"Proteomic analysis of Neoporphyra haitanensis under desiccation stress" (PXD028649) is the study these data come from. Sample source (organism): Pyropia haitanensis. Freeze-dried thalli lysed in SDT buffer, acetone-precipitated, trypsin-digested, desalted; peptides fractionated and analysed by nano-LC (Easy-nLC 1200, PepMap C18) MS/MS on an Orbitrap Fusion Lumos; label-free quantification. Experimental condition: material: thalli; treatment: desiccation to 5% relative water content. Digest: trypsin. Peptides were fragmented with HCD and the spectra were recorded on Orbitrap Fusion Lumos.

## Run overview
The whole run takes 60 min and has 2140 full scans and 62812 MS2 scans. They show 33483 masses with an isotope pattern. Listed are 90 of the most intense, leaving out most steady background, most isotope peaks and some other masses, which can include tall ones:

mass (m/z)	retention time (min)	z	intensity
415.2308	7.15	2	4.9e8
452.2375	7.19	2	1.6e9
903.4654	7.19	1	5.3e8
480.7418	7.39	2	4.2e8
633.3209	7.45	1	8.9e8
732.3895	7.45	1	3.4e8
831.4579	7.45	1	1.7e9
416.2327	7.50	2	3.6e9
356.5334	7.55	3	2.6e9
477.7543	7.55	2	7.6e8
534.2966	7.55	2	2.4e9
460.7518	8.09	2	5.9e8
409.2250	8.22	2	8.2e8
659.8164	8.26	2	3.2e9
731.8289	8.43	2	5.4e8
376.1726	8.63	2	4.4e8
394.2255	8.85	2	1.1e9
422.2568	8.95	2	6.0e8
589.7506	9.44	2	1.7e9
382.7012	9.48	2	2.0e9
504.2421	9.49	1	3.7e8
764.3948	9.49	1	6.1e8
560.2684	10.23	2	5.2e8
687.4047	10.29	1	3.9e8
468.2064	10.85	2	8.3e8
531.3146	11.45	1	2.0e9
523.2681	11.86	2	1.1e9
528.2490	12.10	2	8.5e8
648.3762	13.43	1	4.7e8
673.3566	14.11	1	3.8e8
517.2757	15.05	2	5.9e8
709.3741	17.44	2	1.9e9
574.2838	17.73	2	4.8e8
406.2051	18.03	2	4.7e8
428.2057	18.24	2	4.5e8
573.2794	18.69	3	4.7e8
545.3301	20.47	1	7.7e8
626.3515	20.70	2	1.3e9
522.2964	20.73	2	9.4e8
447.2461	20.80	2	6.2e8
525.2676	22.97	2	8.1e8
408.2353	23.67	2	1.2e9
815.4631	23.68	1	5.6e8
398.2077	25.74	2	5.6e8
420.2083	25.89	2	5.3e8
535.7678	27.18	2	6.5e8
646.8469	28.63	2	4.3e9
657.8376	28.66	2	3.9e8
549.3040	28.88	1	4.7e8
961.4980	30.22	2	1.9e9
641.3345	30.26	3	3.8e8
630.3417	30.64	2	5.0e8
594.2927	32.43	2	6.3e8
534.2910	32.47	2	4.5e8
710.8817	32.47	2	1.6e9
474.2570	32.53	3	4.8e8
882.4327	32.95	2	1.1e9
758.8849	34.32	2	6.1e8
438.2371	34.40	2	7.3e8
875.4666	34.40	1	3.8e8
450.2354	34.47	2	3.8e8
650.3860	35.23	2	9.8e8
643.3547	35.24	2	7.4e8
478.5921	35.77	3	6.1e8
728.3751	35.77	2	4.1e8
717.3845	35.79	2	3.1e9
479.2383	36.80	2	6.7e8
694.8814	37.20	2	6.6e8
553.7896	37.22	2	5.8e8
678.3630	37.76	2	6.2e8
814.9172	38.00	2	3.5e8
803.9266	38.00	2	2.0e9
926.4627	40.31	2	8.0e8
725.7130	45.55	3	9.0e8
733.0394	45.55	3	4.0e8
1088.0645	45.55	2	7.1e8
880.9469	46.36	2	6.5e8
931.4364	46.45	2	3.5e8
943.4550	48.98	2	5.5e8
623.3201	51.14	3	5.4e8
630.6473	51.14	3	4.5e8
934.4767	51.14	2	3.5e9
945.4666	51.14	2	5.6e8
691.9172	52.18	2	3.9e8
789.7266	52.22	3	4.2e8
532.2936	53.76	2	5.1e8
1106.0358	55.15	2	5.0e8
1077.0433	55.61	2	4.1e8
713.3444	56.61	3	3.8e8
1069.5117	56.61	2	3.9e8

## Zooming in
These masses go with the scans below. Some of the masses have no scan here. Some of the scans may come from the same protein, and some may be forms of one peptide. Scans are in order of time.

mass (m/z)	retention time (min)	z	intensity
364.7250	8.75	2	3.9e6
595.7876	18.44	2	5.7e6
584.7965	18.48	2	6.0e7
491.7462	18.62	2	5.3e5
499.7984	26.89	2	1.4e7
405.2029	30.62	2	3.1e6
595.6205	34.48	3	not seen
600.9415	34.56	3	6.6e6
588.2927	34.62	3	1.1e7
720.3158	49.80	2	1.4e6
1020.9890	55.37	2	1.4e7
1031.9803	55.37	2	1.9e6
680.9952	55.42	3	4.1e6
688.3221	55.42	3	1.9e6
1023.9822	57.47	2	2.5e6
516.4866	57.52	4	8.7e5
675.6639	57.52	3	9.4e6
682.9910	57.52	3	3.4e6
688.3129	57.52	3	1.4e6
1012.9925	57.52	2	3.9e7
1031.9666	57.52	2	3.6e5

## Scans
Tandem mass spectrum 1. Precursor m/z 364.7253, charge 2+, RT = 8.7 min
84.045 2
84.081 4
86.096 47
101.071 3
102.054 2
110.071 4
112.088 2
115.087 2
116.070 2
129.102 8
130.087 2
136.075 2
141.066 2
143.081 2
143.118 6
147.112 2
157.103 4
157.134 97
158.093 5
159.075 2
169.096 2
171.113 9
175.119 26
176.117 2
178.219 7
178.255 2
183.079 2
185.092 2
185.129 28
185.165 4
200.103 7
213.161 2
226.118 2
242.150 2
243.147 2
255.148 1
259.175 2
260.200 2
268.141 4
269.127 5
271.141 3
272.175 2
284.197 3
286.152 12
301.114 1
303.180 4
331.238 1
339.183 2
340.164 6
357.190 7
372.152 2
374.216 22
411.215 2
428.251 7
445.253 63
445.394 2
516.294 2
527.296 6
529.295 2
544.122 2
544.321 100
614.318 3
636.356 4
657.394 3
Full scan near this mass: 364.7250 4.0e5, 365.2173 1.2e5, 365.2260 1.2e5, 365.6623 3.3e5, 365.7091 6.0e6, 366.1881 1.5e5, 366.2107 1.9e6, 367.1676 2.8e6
Likeliest peptide: AIVAAQR (confidence 95%)
Fragment annotation:
ion	m/z
imm(Q-NH3)	84.045
imm(L/I)	86.096
imm(Q)	101.071
imm(R-NH3)	112.088
internal AA-CO	115.087
internal AA	143.081
internal VA-CO	143.118
a_2	157.134
y_1-NH3	158.093
internal VA	171.113
y_1	175.119
b_2	185.129
internal IV-CO	185.165
internal AQ	200.103
internal IV	213.161
internal VAA	242.150
internal AAQ	271.141
b_3	284.197
y_2-NH3	286.152
y_2	303.180
y_3-NH3	357.190
y_3	374.216
y_4	445.253
y_5-NH3	527.296
y_5	544.321

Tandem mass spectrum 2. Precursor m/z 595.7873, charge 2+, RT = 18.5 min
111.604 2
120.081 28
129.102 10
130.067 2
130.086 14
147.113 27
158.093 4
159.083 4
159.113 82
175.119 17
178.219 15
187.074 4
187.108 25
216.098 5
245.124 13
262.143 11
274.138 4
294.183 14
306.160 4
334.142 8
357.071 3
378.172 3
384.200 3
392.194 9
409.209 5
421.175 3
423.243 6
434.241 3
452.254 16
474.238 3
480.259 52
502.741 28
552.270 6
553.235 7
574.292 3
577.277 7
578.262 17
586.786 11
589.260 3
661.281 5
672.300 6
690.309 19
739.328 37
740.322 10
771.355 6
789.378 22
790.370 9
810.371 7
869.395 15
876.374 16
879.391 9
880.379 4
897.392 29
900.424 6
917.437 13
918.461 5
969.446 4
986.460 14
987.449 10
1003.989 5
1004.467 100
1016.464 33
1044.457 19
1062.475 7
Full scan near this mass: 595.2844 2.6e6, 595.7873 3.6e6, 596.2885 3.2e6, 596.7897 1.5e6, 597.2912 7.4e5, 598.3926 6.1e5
Likeliest peptide: SVSQVTDASFK + a sodium ion in place of a proton (+21.982 Da) (site open) (confidence 90%)
Fragment annotation:
ion	m/z
imm(F)	120.081
y_1-H2O	129.102
y_1-NH3	130.086
y_1	147.113
a_2	159.113
b_2	187.108
internal SQ	216.098
b_3	274.138
y_2	294.183
y_4-H2O	434.241
y_4	452.254
y_9++	502.741
y_10++	552.270
precursor-H2O++	586.786
y_5	589.260
y_6-H2O	672.300
y_6	690.309
b_7	739.328
y_7-H2O	771.355
y_7	789.378
b_8	810.371
a_9	869.395
b_9-H2O	879.391
b_9-NH3	880.379
b_9	897.392
y_8-NH3	900.424
y_8	917.437
y_9-H2O	986.460
y_9-NH3	987.449
y_9	1004.467
a_10	1016.464
b_10	1044.457

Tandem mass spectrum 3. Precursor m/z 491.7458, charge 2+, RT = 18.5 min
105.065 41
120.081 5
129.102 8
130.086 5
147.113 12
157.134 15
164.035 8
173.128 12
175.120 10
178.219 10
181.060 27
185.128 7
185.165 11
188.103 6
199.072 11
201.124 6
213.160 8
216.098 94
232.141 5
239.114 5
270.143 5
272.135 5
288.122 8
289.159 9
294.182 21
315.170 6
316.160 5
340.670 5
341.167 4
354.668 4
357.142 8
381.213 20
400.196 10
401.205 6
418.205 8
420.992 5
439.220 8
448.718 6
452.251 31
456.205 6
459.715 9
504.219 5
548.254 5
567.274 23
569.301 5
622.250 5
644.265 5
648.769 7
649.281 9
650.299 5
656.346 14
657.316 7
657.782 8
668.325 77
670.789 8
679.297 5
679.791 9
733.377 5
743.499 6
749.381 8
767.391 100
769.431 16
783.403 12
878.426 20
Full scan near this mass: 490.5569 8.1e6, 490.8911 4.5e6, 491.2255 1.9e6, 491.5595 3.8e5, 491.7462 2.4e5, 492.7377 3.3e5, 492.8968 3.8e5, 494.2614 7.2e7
Against scan 2, this peptide measures about 208.08 Da lighter. Shared peaks include that scan's y_1, y_2 and y_4.
Likeliest peptide: SQVTDASFK (confidence 99%)
Fragment annotation:
ion	m/z
imm(F)	120.081
y_1-H2O	129.102
y_1-NH3	130.086
y_1	147.113
internal VT-CO	173.128
a_2	188.103
b_2-NH3	199.072
internal VT	201.124
b_2	216.098
y_2	294.182
b_3	315.170
y_3	381.213
y_8-H2O++	439.220
y_4	452.251
y_5	567.274
y_6	668.325
y_7-H2O	749.381
y_7	767.391
y_8-NH3	878.426

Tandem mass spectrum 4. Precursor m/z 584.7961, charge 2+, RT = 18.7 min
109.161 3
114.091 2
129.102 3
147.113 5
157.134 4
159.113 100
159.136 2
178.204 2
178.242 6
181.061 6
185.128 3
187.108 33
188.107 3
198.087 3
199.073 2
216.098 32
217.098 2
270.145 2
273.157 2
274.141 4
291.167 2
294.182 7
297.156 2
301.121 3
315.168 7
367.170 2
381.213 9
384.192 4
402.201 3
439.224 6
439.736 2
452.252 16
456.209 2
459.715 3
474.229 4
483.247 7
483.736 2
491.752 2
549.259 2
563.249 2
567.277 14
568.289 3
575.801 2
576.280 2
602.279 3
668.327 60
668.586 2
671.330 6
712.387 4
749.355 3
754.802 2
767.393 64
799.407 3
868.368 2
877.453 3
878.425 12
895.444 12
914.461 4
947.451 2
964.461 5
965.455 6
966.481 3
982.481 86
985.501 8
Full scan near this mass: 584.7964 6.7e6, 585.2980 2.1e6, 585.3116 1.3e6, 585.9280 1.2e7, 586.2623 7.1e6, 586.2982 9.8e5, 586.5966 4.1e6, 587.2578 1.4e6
Against scan 2, the neutral mass is about 21.98 Da lighter. Shared peaks include scan 2's b_2, b_3, y_1, y_2 and y_4. Moved by the same mass: that scan's y_5 to 567.277, y_6 to 668.327, y_7 to 767.393, y_8 to 895.444, y_9 to 982.481.
Likeliest peptide: SVSQVTDASFK (confidence 99%)
Fragment annotation:
ion	m/z
y_1-H2O	129.102
y_1	147.113
a_2	159.113
b_2	187.108
internal SQ-H2O	198.087
internal SQ	216.098
b_3	274.141
y_2	294.182
internal VSQ-H2O	297.156
internal VSQ	315.168
y_3	381.213
b_4-H2O	384.192
b_4	402.201
y_8-H2O++	439.224
y_4	452.252
b_5-H2O	483.247
y_9++	491.752
y_5-H2O	549.259
y_5	567.277
precursor-H2O++	575.801
precursor-NH3++	576.280
y_6	668.327
y_7	767.393
y_8-H2O	877.453
y_8-NH3	878.425
y_8	895.444
y_9-H2O	964.461
y_9-NH3	965.455
y_9	982.481

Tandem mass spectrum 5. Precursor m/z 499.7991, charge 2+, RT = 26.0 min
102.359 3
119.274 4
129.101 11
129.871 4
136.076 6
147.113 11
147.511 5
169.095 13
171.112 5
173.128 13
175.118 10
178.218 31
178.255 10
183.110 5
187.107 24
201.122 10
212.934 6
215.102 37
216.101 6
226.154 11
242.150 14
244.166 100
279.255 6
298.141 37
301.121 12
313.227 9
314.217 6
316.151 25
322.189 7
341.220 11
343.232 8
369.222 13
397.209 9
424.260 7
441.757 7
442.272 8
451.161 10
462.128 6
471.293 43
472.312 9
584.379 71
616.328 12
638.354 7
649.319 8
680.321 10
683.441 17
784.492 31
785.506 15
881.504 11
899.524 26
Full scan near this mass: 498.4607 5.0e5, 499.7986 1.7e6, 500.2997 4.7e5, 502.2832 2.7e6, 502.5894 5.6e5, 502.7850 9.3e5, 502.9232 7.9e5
Likeliest peptide: VDTVIGAVPK (confidence 99%)
Fragment annotation:
ion	m/z
y_1-H2O	129.101
y_1	147.113
internal IG	171.112
internal TV-CO	173.128
a_2	187.107
internal TV	201.122
b_2	215.102
y_2-H2O	226.154
internal IGA	242.150
y_2	244.166
b_3-H2O	298.141
b_3	316.151
internal VIGA	341.220
y_3	343.232
b_4-H2O	397.209
y_5	471.293
y_6	584.379
b_7-H2O	638.354
y_7	683.441
y_8	784.492
y_9-H2O	881.504
y_9	899.524

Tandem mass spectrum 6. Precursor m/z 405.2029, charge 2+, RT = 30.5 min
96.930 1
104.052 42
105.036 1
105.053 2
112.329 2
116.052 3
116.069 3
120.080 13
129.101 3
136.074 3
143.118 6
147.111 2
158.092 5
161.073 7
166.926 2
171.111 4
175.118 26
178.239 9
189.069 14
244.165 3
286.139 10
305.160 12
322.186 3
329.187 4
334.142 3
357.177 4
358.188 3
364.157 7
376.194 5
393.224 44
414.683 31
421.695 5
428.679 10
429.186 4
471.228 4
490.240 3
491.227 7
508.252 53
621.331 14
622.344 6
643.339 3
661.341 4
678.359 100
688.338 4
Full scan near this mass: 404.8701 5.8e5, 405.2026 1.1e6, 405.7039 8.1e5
Likeliest peptide: MGIDAFR (confidence 99%)
Fragment annotation:
ion	m/z
imm(M)	104.052
imm(M) isotope	105.053
imm(F)	120.080
internal GI-CO	143.118
y_1-NH3	158.092
a_2	161.073
internal GI	171.111
y_1	175.118
b_2	189.069
internal GID	286.139
y_2-NH3	305.160
y_2	322.186
internal GIDA	357.177
y_3-NH3	376.194
y_3	393.224
y_4-H2O	490.240
y_4-NH3	491.227
y_4	508.252
y_5	621.331
y_6-NH3	661.341
y_6	678.359

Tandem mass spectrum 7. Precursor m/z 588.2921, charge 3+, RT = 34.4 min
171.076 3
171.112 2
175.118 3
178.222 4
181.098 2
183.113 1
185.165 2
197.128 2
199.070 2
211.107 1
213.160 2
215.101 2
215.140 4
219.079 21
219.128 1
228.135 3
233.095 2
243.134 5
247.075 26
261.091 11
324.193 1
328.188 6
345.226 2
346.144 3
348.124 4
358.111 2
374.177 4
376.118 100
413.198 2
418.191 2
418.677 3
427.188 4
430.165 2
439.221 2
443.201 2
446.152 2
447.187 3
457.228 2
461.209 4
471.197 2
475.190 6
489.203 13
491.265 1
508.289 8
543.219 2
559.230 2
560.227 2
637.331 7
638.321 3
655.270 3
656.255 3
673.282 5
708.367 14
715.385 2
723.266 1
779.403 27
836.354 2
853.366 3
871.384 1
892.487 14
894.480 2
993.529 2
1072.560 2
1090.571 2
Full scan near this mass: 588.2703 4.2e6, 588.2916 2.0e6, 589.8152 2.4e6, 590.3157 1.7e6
Likeliest peptide: INTDDNPTIAAEYGIR (confidence 99%)
Fragment annotation:
ion	m/z
y_1	175.118
b_2-NH3	211.107
b_2	228.135
y_3	345.226
b_4-NH3	427.188
internal NTDD	446.152
y_4-NH3	491.265
y_4	508.289
b_5	559.230
y_5	637.331
b_6-H2O	655.270
b_6-NH3	656.255
b_6	673.282
y_6	708.367
y_7	779.403
b_8-H2O	853.366
b_8	871.384
y_8	892.487
y_9	993.529
y_10-H2O	1072.560
y_10	1090.571

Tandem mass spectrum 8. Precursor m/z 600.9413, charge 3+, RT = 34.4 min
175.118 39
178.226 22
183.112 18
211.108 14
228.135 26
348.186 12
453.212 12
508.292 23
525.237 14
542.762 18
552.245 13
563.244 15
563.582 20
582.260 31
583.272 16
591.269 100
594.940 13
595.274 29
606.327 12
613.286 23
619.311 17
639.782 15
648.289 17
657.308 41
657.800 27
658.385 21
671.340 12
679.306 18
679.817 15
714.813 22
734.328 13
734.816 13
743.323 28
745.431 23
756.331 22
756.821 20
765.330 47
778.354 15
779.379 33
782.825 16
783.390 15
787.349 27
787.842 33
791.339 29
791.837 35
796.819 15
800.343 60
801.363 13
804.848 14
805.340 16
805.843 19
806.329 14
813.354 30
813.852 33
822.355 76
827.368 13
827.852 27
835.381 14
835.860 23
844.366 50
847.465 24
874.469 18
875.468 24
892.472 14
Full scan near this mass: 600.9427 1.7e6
Likeliest peptide: unknown

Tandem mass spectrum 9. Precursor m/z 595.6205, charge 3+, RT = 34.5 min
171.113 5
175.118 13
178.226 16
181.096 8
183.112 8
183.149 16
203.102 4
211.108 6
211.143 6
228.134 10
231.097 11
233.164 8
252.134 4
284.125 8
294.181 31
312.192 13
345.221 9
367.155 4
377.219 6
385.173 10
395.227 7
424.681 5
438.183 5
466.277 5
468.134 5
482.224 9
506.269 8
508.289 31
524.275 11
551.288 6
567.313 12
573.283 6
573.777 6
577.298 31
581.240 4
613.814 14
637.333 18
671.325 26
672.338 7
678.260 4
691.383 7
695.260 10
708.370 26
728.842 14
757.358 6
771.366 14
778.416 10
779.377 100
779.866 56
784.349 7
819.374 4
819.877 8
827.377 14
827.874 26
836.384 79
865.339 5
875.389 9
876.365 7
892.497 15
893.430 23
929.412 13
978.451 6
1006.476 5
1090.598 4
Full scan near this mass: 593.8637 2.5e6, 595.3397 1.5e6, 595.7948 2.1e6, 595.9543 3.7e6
Relative to scan 7, this peptide measures about 21.99 Da heavier. Shared peaks include that scan's b_2, y_1, y_3, y_4, y_5, y_6 and y_8. Moved by the same mass: that scan's b_6 to 695.260.
Likeliest peptide: INTDDNPTIAAEYGIR and a sodium ion in place of a proton (+21.982 Da), position not fixed by the fragments (confidence 90%)
Fragment annotation:
ion	m/z
y_1	175.118
b_2-NH3	211.108
b_2	228.134
internal PTI-H2O	294.181
internal PTI	312.192
y_3	345.221
internal NTDD(na)	468.134
y_4	508.289
y_5	637.333
y_12++	671.325
b_6	695.260
y_6	708.370
y_13++	728.842
y_15-H2O++	827.377
y_15-NH3++	827.874
y_15++	836.384
y_8	892.497
y_10	1090.598

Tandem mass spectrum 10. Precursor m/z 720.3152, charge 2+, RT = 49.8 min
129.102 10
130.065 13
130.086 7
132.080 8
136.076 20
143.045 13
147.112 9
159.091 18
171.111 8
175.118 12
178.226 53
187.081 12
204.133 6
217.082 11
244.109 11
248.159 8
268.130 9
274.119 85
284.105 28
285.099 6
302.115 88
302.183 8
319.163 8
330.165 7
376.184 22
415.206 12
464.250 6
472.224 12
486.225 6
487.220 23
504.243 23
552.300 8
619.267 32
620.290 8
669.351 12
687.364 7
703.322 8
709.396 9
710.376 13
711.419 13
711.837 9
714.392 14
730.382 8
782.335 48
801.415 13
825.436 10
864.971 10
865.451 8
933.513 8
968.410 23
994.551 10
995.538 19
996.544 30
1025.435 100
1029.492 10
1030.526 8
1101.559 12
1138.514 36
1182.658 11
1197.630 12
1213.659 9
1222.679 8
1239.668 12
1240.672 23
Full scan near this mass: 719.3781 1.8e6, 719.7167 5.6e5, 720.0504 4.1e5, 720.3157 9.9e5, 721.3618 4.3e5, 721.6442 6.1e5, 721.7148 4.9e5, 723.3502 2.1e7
Likeliest peptide: DWLGWYDQGDGK (confidence 99%)
Fragment annotation:
ion	m/z
y_1-H2O	129.102
y_1-NH3	130.086
imm(Y)	136.076
y_1	147.112
imm(W)	159.091
y_2	204.133
internal GW	244.109
a_2	274.119
b_2-H2O	284.105
b_2	302.115
y_3	319.163
y_4	376.184
b_4	472.224
y_5-H2O	486.225
y_5-NH3	487.220
y_5	504.243
y_6	619.267
y_7	782.335
y_8	968.410
y_9	1025.435
y_10	1138.514

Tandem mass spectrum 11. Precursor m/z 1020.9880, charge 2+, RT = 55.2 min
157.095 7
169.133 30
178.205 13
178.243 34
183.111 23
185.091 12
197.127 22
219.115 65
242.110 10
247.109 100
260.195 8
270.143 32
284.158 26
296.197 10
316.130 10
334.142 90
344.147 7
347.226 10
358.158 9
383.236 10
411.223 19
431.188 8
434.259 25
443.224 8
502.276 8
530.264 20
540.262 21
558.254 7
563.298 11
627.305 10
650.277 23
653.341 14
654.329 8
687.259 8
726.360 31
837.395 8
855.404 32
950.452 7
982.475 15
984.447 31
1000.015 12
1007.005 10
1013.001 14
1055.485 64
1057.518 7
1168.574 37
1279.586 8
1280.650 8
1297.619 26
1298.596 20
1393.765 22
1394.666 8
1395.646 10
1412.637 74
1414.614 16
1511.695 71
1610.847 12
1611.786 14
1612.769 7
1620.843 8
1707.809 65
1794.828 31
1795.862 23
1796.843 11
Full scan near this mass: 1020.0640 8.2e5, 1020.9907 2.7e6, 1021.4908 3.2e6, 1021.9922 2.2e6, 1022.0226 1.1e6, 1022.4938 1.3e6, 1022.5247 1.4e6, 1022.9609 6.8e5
Likeliest peptide: M(ox)VSPVVDEIAEEYESSIK (confidence 99%)
Fragment annotation:
ion	m/z
internal SP-CO	157.095
internal PV-CO	169.133
b_2-CH4SO	183.111
internal SP	185.091
internal PV	197.127
a_2	219.115
b_2	247.109
y_2	260.195
b_3-CH4SO	270.143
internal VSP	284.158
internal PVV	296.197
b_3-H2O	316.130
b_3	334.142
y_3	347.226
internal DEI	358.158
internal PVVD	411.223
b_4	431.188
y_4	434.259
b_5	530.264
internal PVVDE	540.262
y_5	563.298
y_6	726.360
y_7-H2O	837.395
y_7	855.404
y_8	984.447
y_9	1055.485
b_10	1057.518
y_10	1168.574
y_11-H2O	1279.586
y_11	1297.619
y_12	1412.637
y_13	1511.695
y_15	1707.809
y_16	1794.828

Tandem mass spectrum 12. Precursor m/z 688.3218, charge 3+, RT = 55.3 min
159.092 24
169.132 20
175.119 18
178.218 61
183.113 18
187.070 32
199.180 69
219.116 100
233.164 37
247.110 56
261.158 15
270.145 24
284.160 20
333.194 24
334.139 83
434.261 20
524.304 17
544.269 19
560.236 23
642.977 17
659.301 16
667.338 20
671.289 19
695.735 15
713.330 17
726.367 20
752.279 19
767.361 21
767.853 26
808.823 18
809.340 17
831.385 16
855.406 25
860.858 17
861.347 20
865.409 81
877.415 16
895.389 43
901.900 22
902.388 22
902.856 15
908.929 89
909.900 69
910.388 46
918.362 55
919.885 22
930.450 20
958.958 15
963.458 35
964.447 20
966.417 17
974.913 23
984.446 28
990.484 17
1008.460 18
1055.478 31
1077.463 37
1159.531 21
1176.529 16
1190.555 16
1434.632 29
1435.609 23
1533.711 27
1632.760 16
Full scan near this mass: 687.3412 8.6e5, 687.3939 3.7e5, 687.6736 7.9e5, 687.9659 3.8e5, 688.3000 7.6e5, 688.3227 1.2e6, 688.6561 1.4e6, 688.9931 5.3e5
Compared with scan 11, this peptide measures about 21.98 Da heavier. Recurring here: that scan's b_2, b_3, y_4, y_6, y_7, y_8 and y_9. Shifted by that mass: scan 11's y_12 to 1434.632, y_13 to 1533.711.
Likeliest peptide: M(ox)VSPVVDEIAEEYESSIK + a sodium ion in place of a proton (+21.982 Da) (site open) (confidence 90%)
Fragment annotation:
ion	m/z
b_2-CH4SO	183.113
a_2	219.116
b_2	247.110
b_3-CH4SO	270.145
internal VSP	284.160
b_3	334.139
y_4	434.261
y_6	726.367
y_13++	767.361
b_8-CH4SO	831.385
y_7	855.406
y_15++	865.409
b_8	895.389
y_16++	908.929
y_8	984.446
b_9	1008.460
y_9	1055.478
b_11-H2O	1190.555
y_12	1434.632
y_13	1533.711
y_14	1632.760

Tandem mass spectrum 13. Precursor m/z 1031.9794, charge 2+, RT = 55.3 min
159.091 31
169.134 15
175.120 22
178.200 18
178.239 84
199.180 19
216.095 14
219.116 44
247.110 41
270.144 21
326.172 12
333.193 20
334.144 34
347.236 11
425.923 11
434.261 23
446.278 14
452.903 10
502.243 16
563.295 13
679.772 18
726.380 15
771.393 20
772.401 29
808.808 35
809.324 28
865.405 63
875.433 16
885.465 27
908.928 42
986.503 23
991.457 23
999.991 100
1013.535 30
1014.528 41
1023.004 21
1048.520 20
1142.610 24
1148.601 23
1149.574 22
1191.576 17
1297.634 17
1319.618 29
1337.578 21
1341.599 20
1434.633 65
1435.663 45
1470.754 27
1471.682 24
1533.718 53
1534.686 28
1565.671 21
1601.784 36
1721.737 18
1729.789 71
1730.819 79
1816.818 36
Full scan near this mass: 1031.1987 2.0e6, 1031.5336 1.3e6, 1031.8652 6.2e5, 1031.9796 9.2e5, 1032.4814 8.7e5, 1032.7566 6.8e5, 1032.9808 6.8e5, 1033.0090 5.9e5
Same neutral mass as scan 12, in a different charge state and at about the same time. A modification may sit on another residue here, which would move the fragments between the two sites. Shared peaks include that scan's b_2, b_3, y_4, y_6, y_12, y_13, y_15++ and y_16++.
Likeliest peptide: M(ox)VSPVVDEIAEEYESSIK plus a sodium ion in place of a proton (+21.982 Da), site not determined (confidence 90%)
Fragment annotation:
ion	m/z
a_2	219.116
b_2	247.110
b_3-CH4SO	270.144
b_3	334.144
y_4	434.261
y_5	563.295
y_6	726.380
y_15++	865.405
y_16++	908.928
b_9	986.503
y_11	1319.618
b_12	1337.578
y_12	1434.633
y_13	1533.718
y_15	1729.789
y_16	1816.818

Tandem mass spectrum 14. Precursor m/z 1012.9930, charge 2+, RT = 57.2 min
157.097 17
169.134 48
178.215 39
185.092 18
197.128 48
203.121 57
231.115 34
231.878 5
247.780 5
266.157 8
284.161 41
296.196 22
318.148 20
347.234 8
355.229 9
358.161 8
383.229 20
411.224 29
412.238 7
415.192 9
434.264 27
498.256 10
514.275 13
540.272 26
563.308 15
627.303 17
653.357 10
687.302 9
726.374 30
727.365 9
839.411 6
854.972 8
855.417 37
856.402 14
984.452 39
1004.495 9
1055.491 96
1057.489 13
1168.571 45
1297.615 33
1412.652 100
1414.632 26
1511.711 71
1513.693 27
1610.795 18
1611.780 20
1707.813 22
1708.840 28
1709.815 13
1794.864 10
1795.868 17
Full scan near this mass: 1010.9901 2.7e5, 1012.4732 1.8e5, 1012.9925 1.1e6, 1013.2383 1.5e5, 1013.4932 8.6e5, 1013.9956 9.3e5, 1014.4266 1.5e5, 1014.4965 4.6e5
Against scan 11, this peptide measures about 15.99 Da lighter. Recurring here: scan 11's y_8, y_9, y_10, y_11, y_12, y_13, y_15 and y_16. Shifted by that mass: scan 11's b_2 to 231.115, b_3 to 318.148, b_5 to 514.275.
Likeliest peptide: MVSPVVDEIAEEYESSIK (confidence 99%)
Fragment annotation:
ion	m/z
internal SP-CO	157.097
internal PV-CO	169.134
internal SP	185.092
internal PV	197.128
a_2	203.121
b_2	231.115
internal VSP	284.161
internal PVV	296.196
b_3	318.148
y_3	347.234
internal DEI	358.161
internal VSPV	383.229
internal PVVD	411.224
y_4	434.264
b_5	514.275
y_5	563.308
y_6	726.374
b_8-H2O	839.411
y_7	855.417
y_8	984.452
precursor-NH3++	1004.495
y_9	1055.491
y_10	1168.571
y_11	1297.615
y_12	1412.652
y_13	1511.711
y_14	1610.795
y_15	1707.813
y_16	1794.864
y_16 isotope	1795.868

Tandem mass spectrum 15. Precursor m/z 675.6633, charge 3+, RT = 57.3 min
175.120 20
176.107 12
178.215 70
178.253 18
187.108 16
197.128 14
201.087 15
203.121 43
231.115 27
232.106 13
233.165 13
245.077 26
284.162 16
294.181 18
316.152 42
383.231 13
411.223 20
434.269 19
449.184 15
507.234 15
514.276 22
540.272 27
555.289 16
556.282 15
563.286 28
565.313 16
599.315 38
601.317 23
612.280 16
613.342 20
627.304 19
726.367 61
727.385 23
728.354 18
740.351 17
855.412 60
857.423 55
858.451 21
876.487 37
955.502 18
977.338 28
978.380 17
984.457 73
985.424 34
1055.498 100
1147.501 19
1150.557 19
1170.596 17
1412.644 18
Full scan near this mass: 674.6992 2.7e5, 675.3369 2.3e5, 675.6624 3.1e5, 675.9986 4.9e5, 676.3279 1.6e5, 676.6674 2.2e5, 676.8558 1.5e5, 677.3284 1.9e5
Same neutral mass as scan 14, at another charge and at about the same time. Shared peaks include that scan's b_2, b_5, y_4, y_6, y_7, y_8, y_9 and y_12.
Likeliest peptide: MVSPVVDEIAEEYESSIK (confidence 99%)
Fragment annotation:
ion	m/z
internal VS	187.108
internal PV	197.128
internal AE	201.087
a_2	203.121
b_2	231.115
internal DE	245.077
internal VSP	284.162
internal VSPV	383.231
internal PVVD	411.223
y_4	434.269
b_5	514.276
internal PVVDE	540.272
b_6	613.342
y_6	726.367
b_7	728.354
y_7	855.412
b_8	857.423
y_8	984.457
y_9	1055.498
y_10-H2O	1150.557
b_11	1170.596
y_12	1412.644

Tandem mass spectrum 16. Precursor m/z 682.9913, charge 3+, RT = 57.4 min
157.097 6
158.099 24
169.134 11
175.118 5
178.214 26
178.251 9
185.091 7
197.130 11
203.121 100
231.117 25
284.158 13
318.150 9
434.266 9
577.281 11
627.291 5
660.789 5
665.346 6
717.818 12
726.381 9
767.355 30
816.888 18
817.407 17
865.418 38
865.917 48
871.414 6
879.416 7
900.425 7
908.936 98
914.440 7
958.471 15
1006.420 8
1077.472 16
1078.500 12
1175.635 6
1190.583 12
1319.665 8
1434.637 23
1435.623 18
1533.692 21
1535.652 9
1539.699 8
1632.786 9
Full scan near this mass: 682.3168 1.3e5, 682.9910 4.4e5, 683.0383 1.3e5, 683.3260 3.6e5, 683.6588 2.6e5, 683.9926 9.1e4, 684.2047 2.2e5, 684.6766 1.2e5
Against scan 12, this peptide measures about 15.99 Da lighter. Recurring here: scan 12's y_4, y_6, y_12, y_13, y_13++, y_14, y_15++ and y_16++. Shifted by that mass: scan 12's b_2 to 231.117, b_3 to 318.150.
Likeliest peptide: MVSPVVDEIAEEYESSIK with a sodium ion in place of a proton (+21.982 Da); the site is not settled (confidence 90%)
Fragment annotation:
ion	m/z
internal SP-CO	157.097
internal PV-CO	169.134
internal SP	185.091
internal PV	197.130
a_2	203.121
b_2	231.117
b_3	318.150
y_4	434.266
y_15+++	577.281
y_12++	717.818
y_6	726.381
y_13++	767.355
y_14++	816.888
y_15++	865.418
y_15++ isotope	865.917
y_16-NH3++	900.425
y_16++	908.936
y_17++	958.471
y_8	1006.420
y_9	1077.472
y_10	1190.583
y_12	1434.637
y_13	1533.692
y_14	1632.786

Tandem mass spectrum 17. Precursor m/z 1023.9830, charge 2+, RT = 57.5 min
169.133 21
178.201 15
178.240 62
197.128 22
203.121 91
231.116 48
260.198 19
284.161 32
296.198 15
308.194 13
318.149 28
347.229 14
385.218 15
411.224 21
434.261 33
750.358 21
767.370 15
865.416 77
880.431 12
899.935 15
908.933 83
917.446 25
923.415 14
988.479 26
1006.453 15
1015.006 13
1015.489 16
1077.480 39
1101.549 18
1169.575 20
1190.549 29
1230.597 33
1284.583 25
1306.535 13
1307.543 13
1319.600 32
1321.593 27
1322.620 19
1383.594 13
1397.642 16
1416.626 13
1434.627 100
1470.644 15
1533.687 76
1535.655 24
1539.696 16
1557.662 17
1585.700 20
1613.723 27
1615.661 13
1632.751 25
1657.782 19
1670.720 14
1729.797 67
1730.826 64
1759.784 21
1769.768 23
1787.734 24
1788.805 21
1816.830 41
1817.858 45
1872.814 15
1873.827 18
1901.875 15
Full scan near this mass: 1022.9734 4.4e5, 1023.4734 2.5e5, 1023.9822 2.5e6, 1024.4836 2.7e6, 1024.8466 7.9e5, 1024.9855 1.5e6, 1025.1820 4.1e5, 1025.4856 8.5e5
The same neutral mass as scan 16, in a different charge state and at about the same time. The peaks in common include scan 16's b_3, y_4, y_9, y_12, y_13, y_14, y_15++ and y_16++.
Likeliest peptide: MVSPVVDEIAEEYESSIK with a sodium ion in place of a proton (+21.982 Da); the site is not settled (confidence 90%)
Fragment annotation:
ion	m/z
internal PV-CO	169.133
internal PV	197.128
a_2	203.121
b_2	231.116
y_2	260.198
internal VSP	284.161
internal PVV	296.198
b_3	318.149
y_3	347.229
internal PVVD	411.224
y_4	434.261
y_15++	865.416
y_16-H2O++	899.935
y_16++	908.933
y_8	1006.453
y_9	1077.480
y_10	1190.549
y_11	1319.600
b_12	1321.593
y_12-H2O	1416.626
y_12	1434.627
y_13	1533.687
a_14	1585.700
b_14	1613.723
y_14	1632.751
y_15	1729.797
a_16	1759.784
b_16-H2O	1769.768
b_16	1787.734
y_16	1816.830

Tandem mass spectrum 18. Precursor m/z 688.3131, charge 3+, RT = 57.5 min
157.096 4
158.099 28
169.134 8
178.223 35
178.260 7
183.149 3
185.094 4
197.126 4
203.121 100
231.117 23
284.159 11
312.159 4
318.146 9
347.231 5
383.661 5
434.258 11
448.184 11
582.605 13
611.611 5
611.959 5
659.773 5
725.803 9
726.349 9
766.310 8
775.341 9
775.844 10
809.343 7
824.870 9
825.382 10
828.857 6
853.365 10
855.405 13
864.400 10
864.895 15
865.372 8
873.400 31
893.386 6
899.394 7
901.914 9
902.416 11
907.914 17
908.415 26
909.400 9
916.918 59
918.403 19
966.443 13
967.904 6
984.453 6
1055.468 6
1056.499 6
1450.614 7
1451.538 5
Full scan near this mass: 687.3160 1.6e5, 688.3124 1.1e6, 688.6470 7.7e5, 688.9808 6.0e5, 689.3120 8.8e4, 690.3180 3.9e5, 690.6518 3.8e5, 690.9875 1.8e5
Compared with scan 14, the neutral mass is about 37.95 Da heavier. The peaks in common include scan 14's b_2, b_3, y_3, y_4, y_7 and y_8. Shifted by that mass: scan 14's y_12 to 1450.614.
Likeliest peptide: MVSPVVDEIAEEYESSIK and a calcium ion in place of two protons (+37.947 Da), position not fixed by the fragments (confidence 90%)
Fragment annotation:
ion	m/z
internal SP-CO	157.096
internal SP	185.094
a_2	203.121
b_2	231.117
internal VSP	284.159
b_3	318.146
y_3	347.231
y_4	434.258
y_16+++	611.611
y_12++	725.803
b_7	766.310
y_13++	775.341
y_13++ isotope	775.844
y_14++	824.870
y_7	855.405
y_15-H2O++	864.400
y_15-NH3++	864.895
y_15++	873.400
y_16-H2O++	907.914
y_16-H2O++ isotope	908.415
y_16++	916.918
y_17++	966.443
y_8	984.453
y_12	1450.614

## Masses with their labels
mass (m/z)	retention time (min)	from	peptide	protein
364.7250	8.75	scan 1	AIVAAQR	Uncharacterized protein (A0ACC3BXJ3)
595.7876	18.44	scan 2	SVSQVTDASFK plus a sodium ion in place of a proton (+21.982 Da), site not determined	trxA
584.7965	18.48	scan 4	SVSQVTDASFK	trxA
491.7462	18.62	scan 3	SQVTDASFK	trxA
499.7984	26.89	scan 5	VDTVIGAVPK	trxA
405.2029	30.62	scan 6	MGIDAFR	Uncharacterized protein (A0ACC3BXJ3)
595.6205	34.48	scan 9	INTDDNPTIAAEYGIR with a sodium ion in place of a proton (+21.982 Da); the site is not settled	trxA
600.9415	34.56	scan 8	not assigned	-
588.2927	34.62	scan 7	INTDDNPTIAAEYGIR	trxA
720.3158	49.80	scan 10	DWLGWYDQGDGK	Uncharacterized protein (A0ACC3BXJ3)
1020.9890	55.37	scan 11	M(ox)VSPVVDEIAEEYESSIK	trxA
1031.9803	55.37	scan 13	M(ox)VSPVVDEIAEEYESSIK and a sodium ion in place of a proton (+21.982 Da), position not fixed by the fragments	trxA
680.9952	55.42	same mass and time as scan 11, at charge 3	M(ox)VSPVVDEIAEEYESSIK	trxA
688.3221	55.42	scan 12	M(ox)VSPVVDEIAEEYESSIK, carrying a sodium ion in place of a proton (+21.982 Da) at an undetermined site	trxA
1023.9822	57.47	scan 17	MVSPVVDEIAEEYESSIK + a sodium ion in place of a proton (+21.982 Da) (site open)	trxA
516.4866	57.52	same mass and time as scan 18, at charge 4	MVSPVVDEIAEEYESSIK and a calcium ion in place of two protons (+37.947 Da), position not fixed by the fragments	trxA
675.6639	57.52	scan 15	MVSPVVDEIAEEYESSIK	trxA
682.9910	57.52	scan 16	MVSPVVDEIAEEYESSIK + a sodium ion in place of a proton (+21.982 Da) (site open)	trxA
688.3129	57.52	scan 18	MVSPVVDEIAEEYESSIK, carrying a calcium ion in place of two protons (+37.947 Da) at an undetermined site	trxA
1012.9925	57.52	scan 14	MVSPVVDEIAEEYESSIK	trxA
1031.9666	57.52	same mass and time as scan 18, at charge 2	MVSPVVDEIAEEYESSIK plus a calcium ion in place of two protons (+37.947 Da), site not determined	trxA

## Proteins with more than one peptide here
- Scans 1, 6 and 10: 3 peptides of Uncharacterized protein (I4F81_005190, A0ACC3BXJ3, Pyropia yezoensis). These scans cover residues 345-351, 371-377 and 401-412 of its 629 residues.
- Scans 2, 3, 4, 5, 7, 9, 11, 12, 13, 14, 15, 16, 17 and 18: 5 peptides of Thioredoxin (trxA, P50254, Pyropia yezoensis). These scans cover residues 2-12, 36-53, 57-72 and 86-95 of its 107 residues.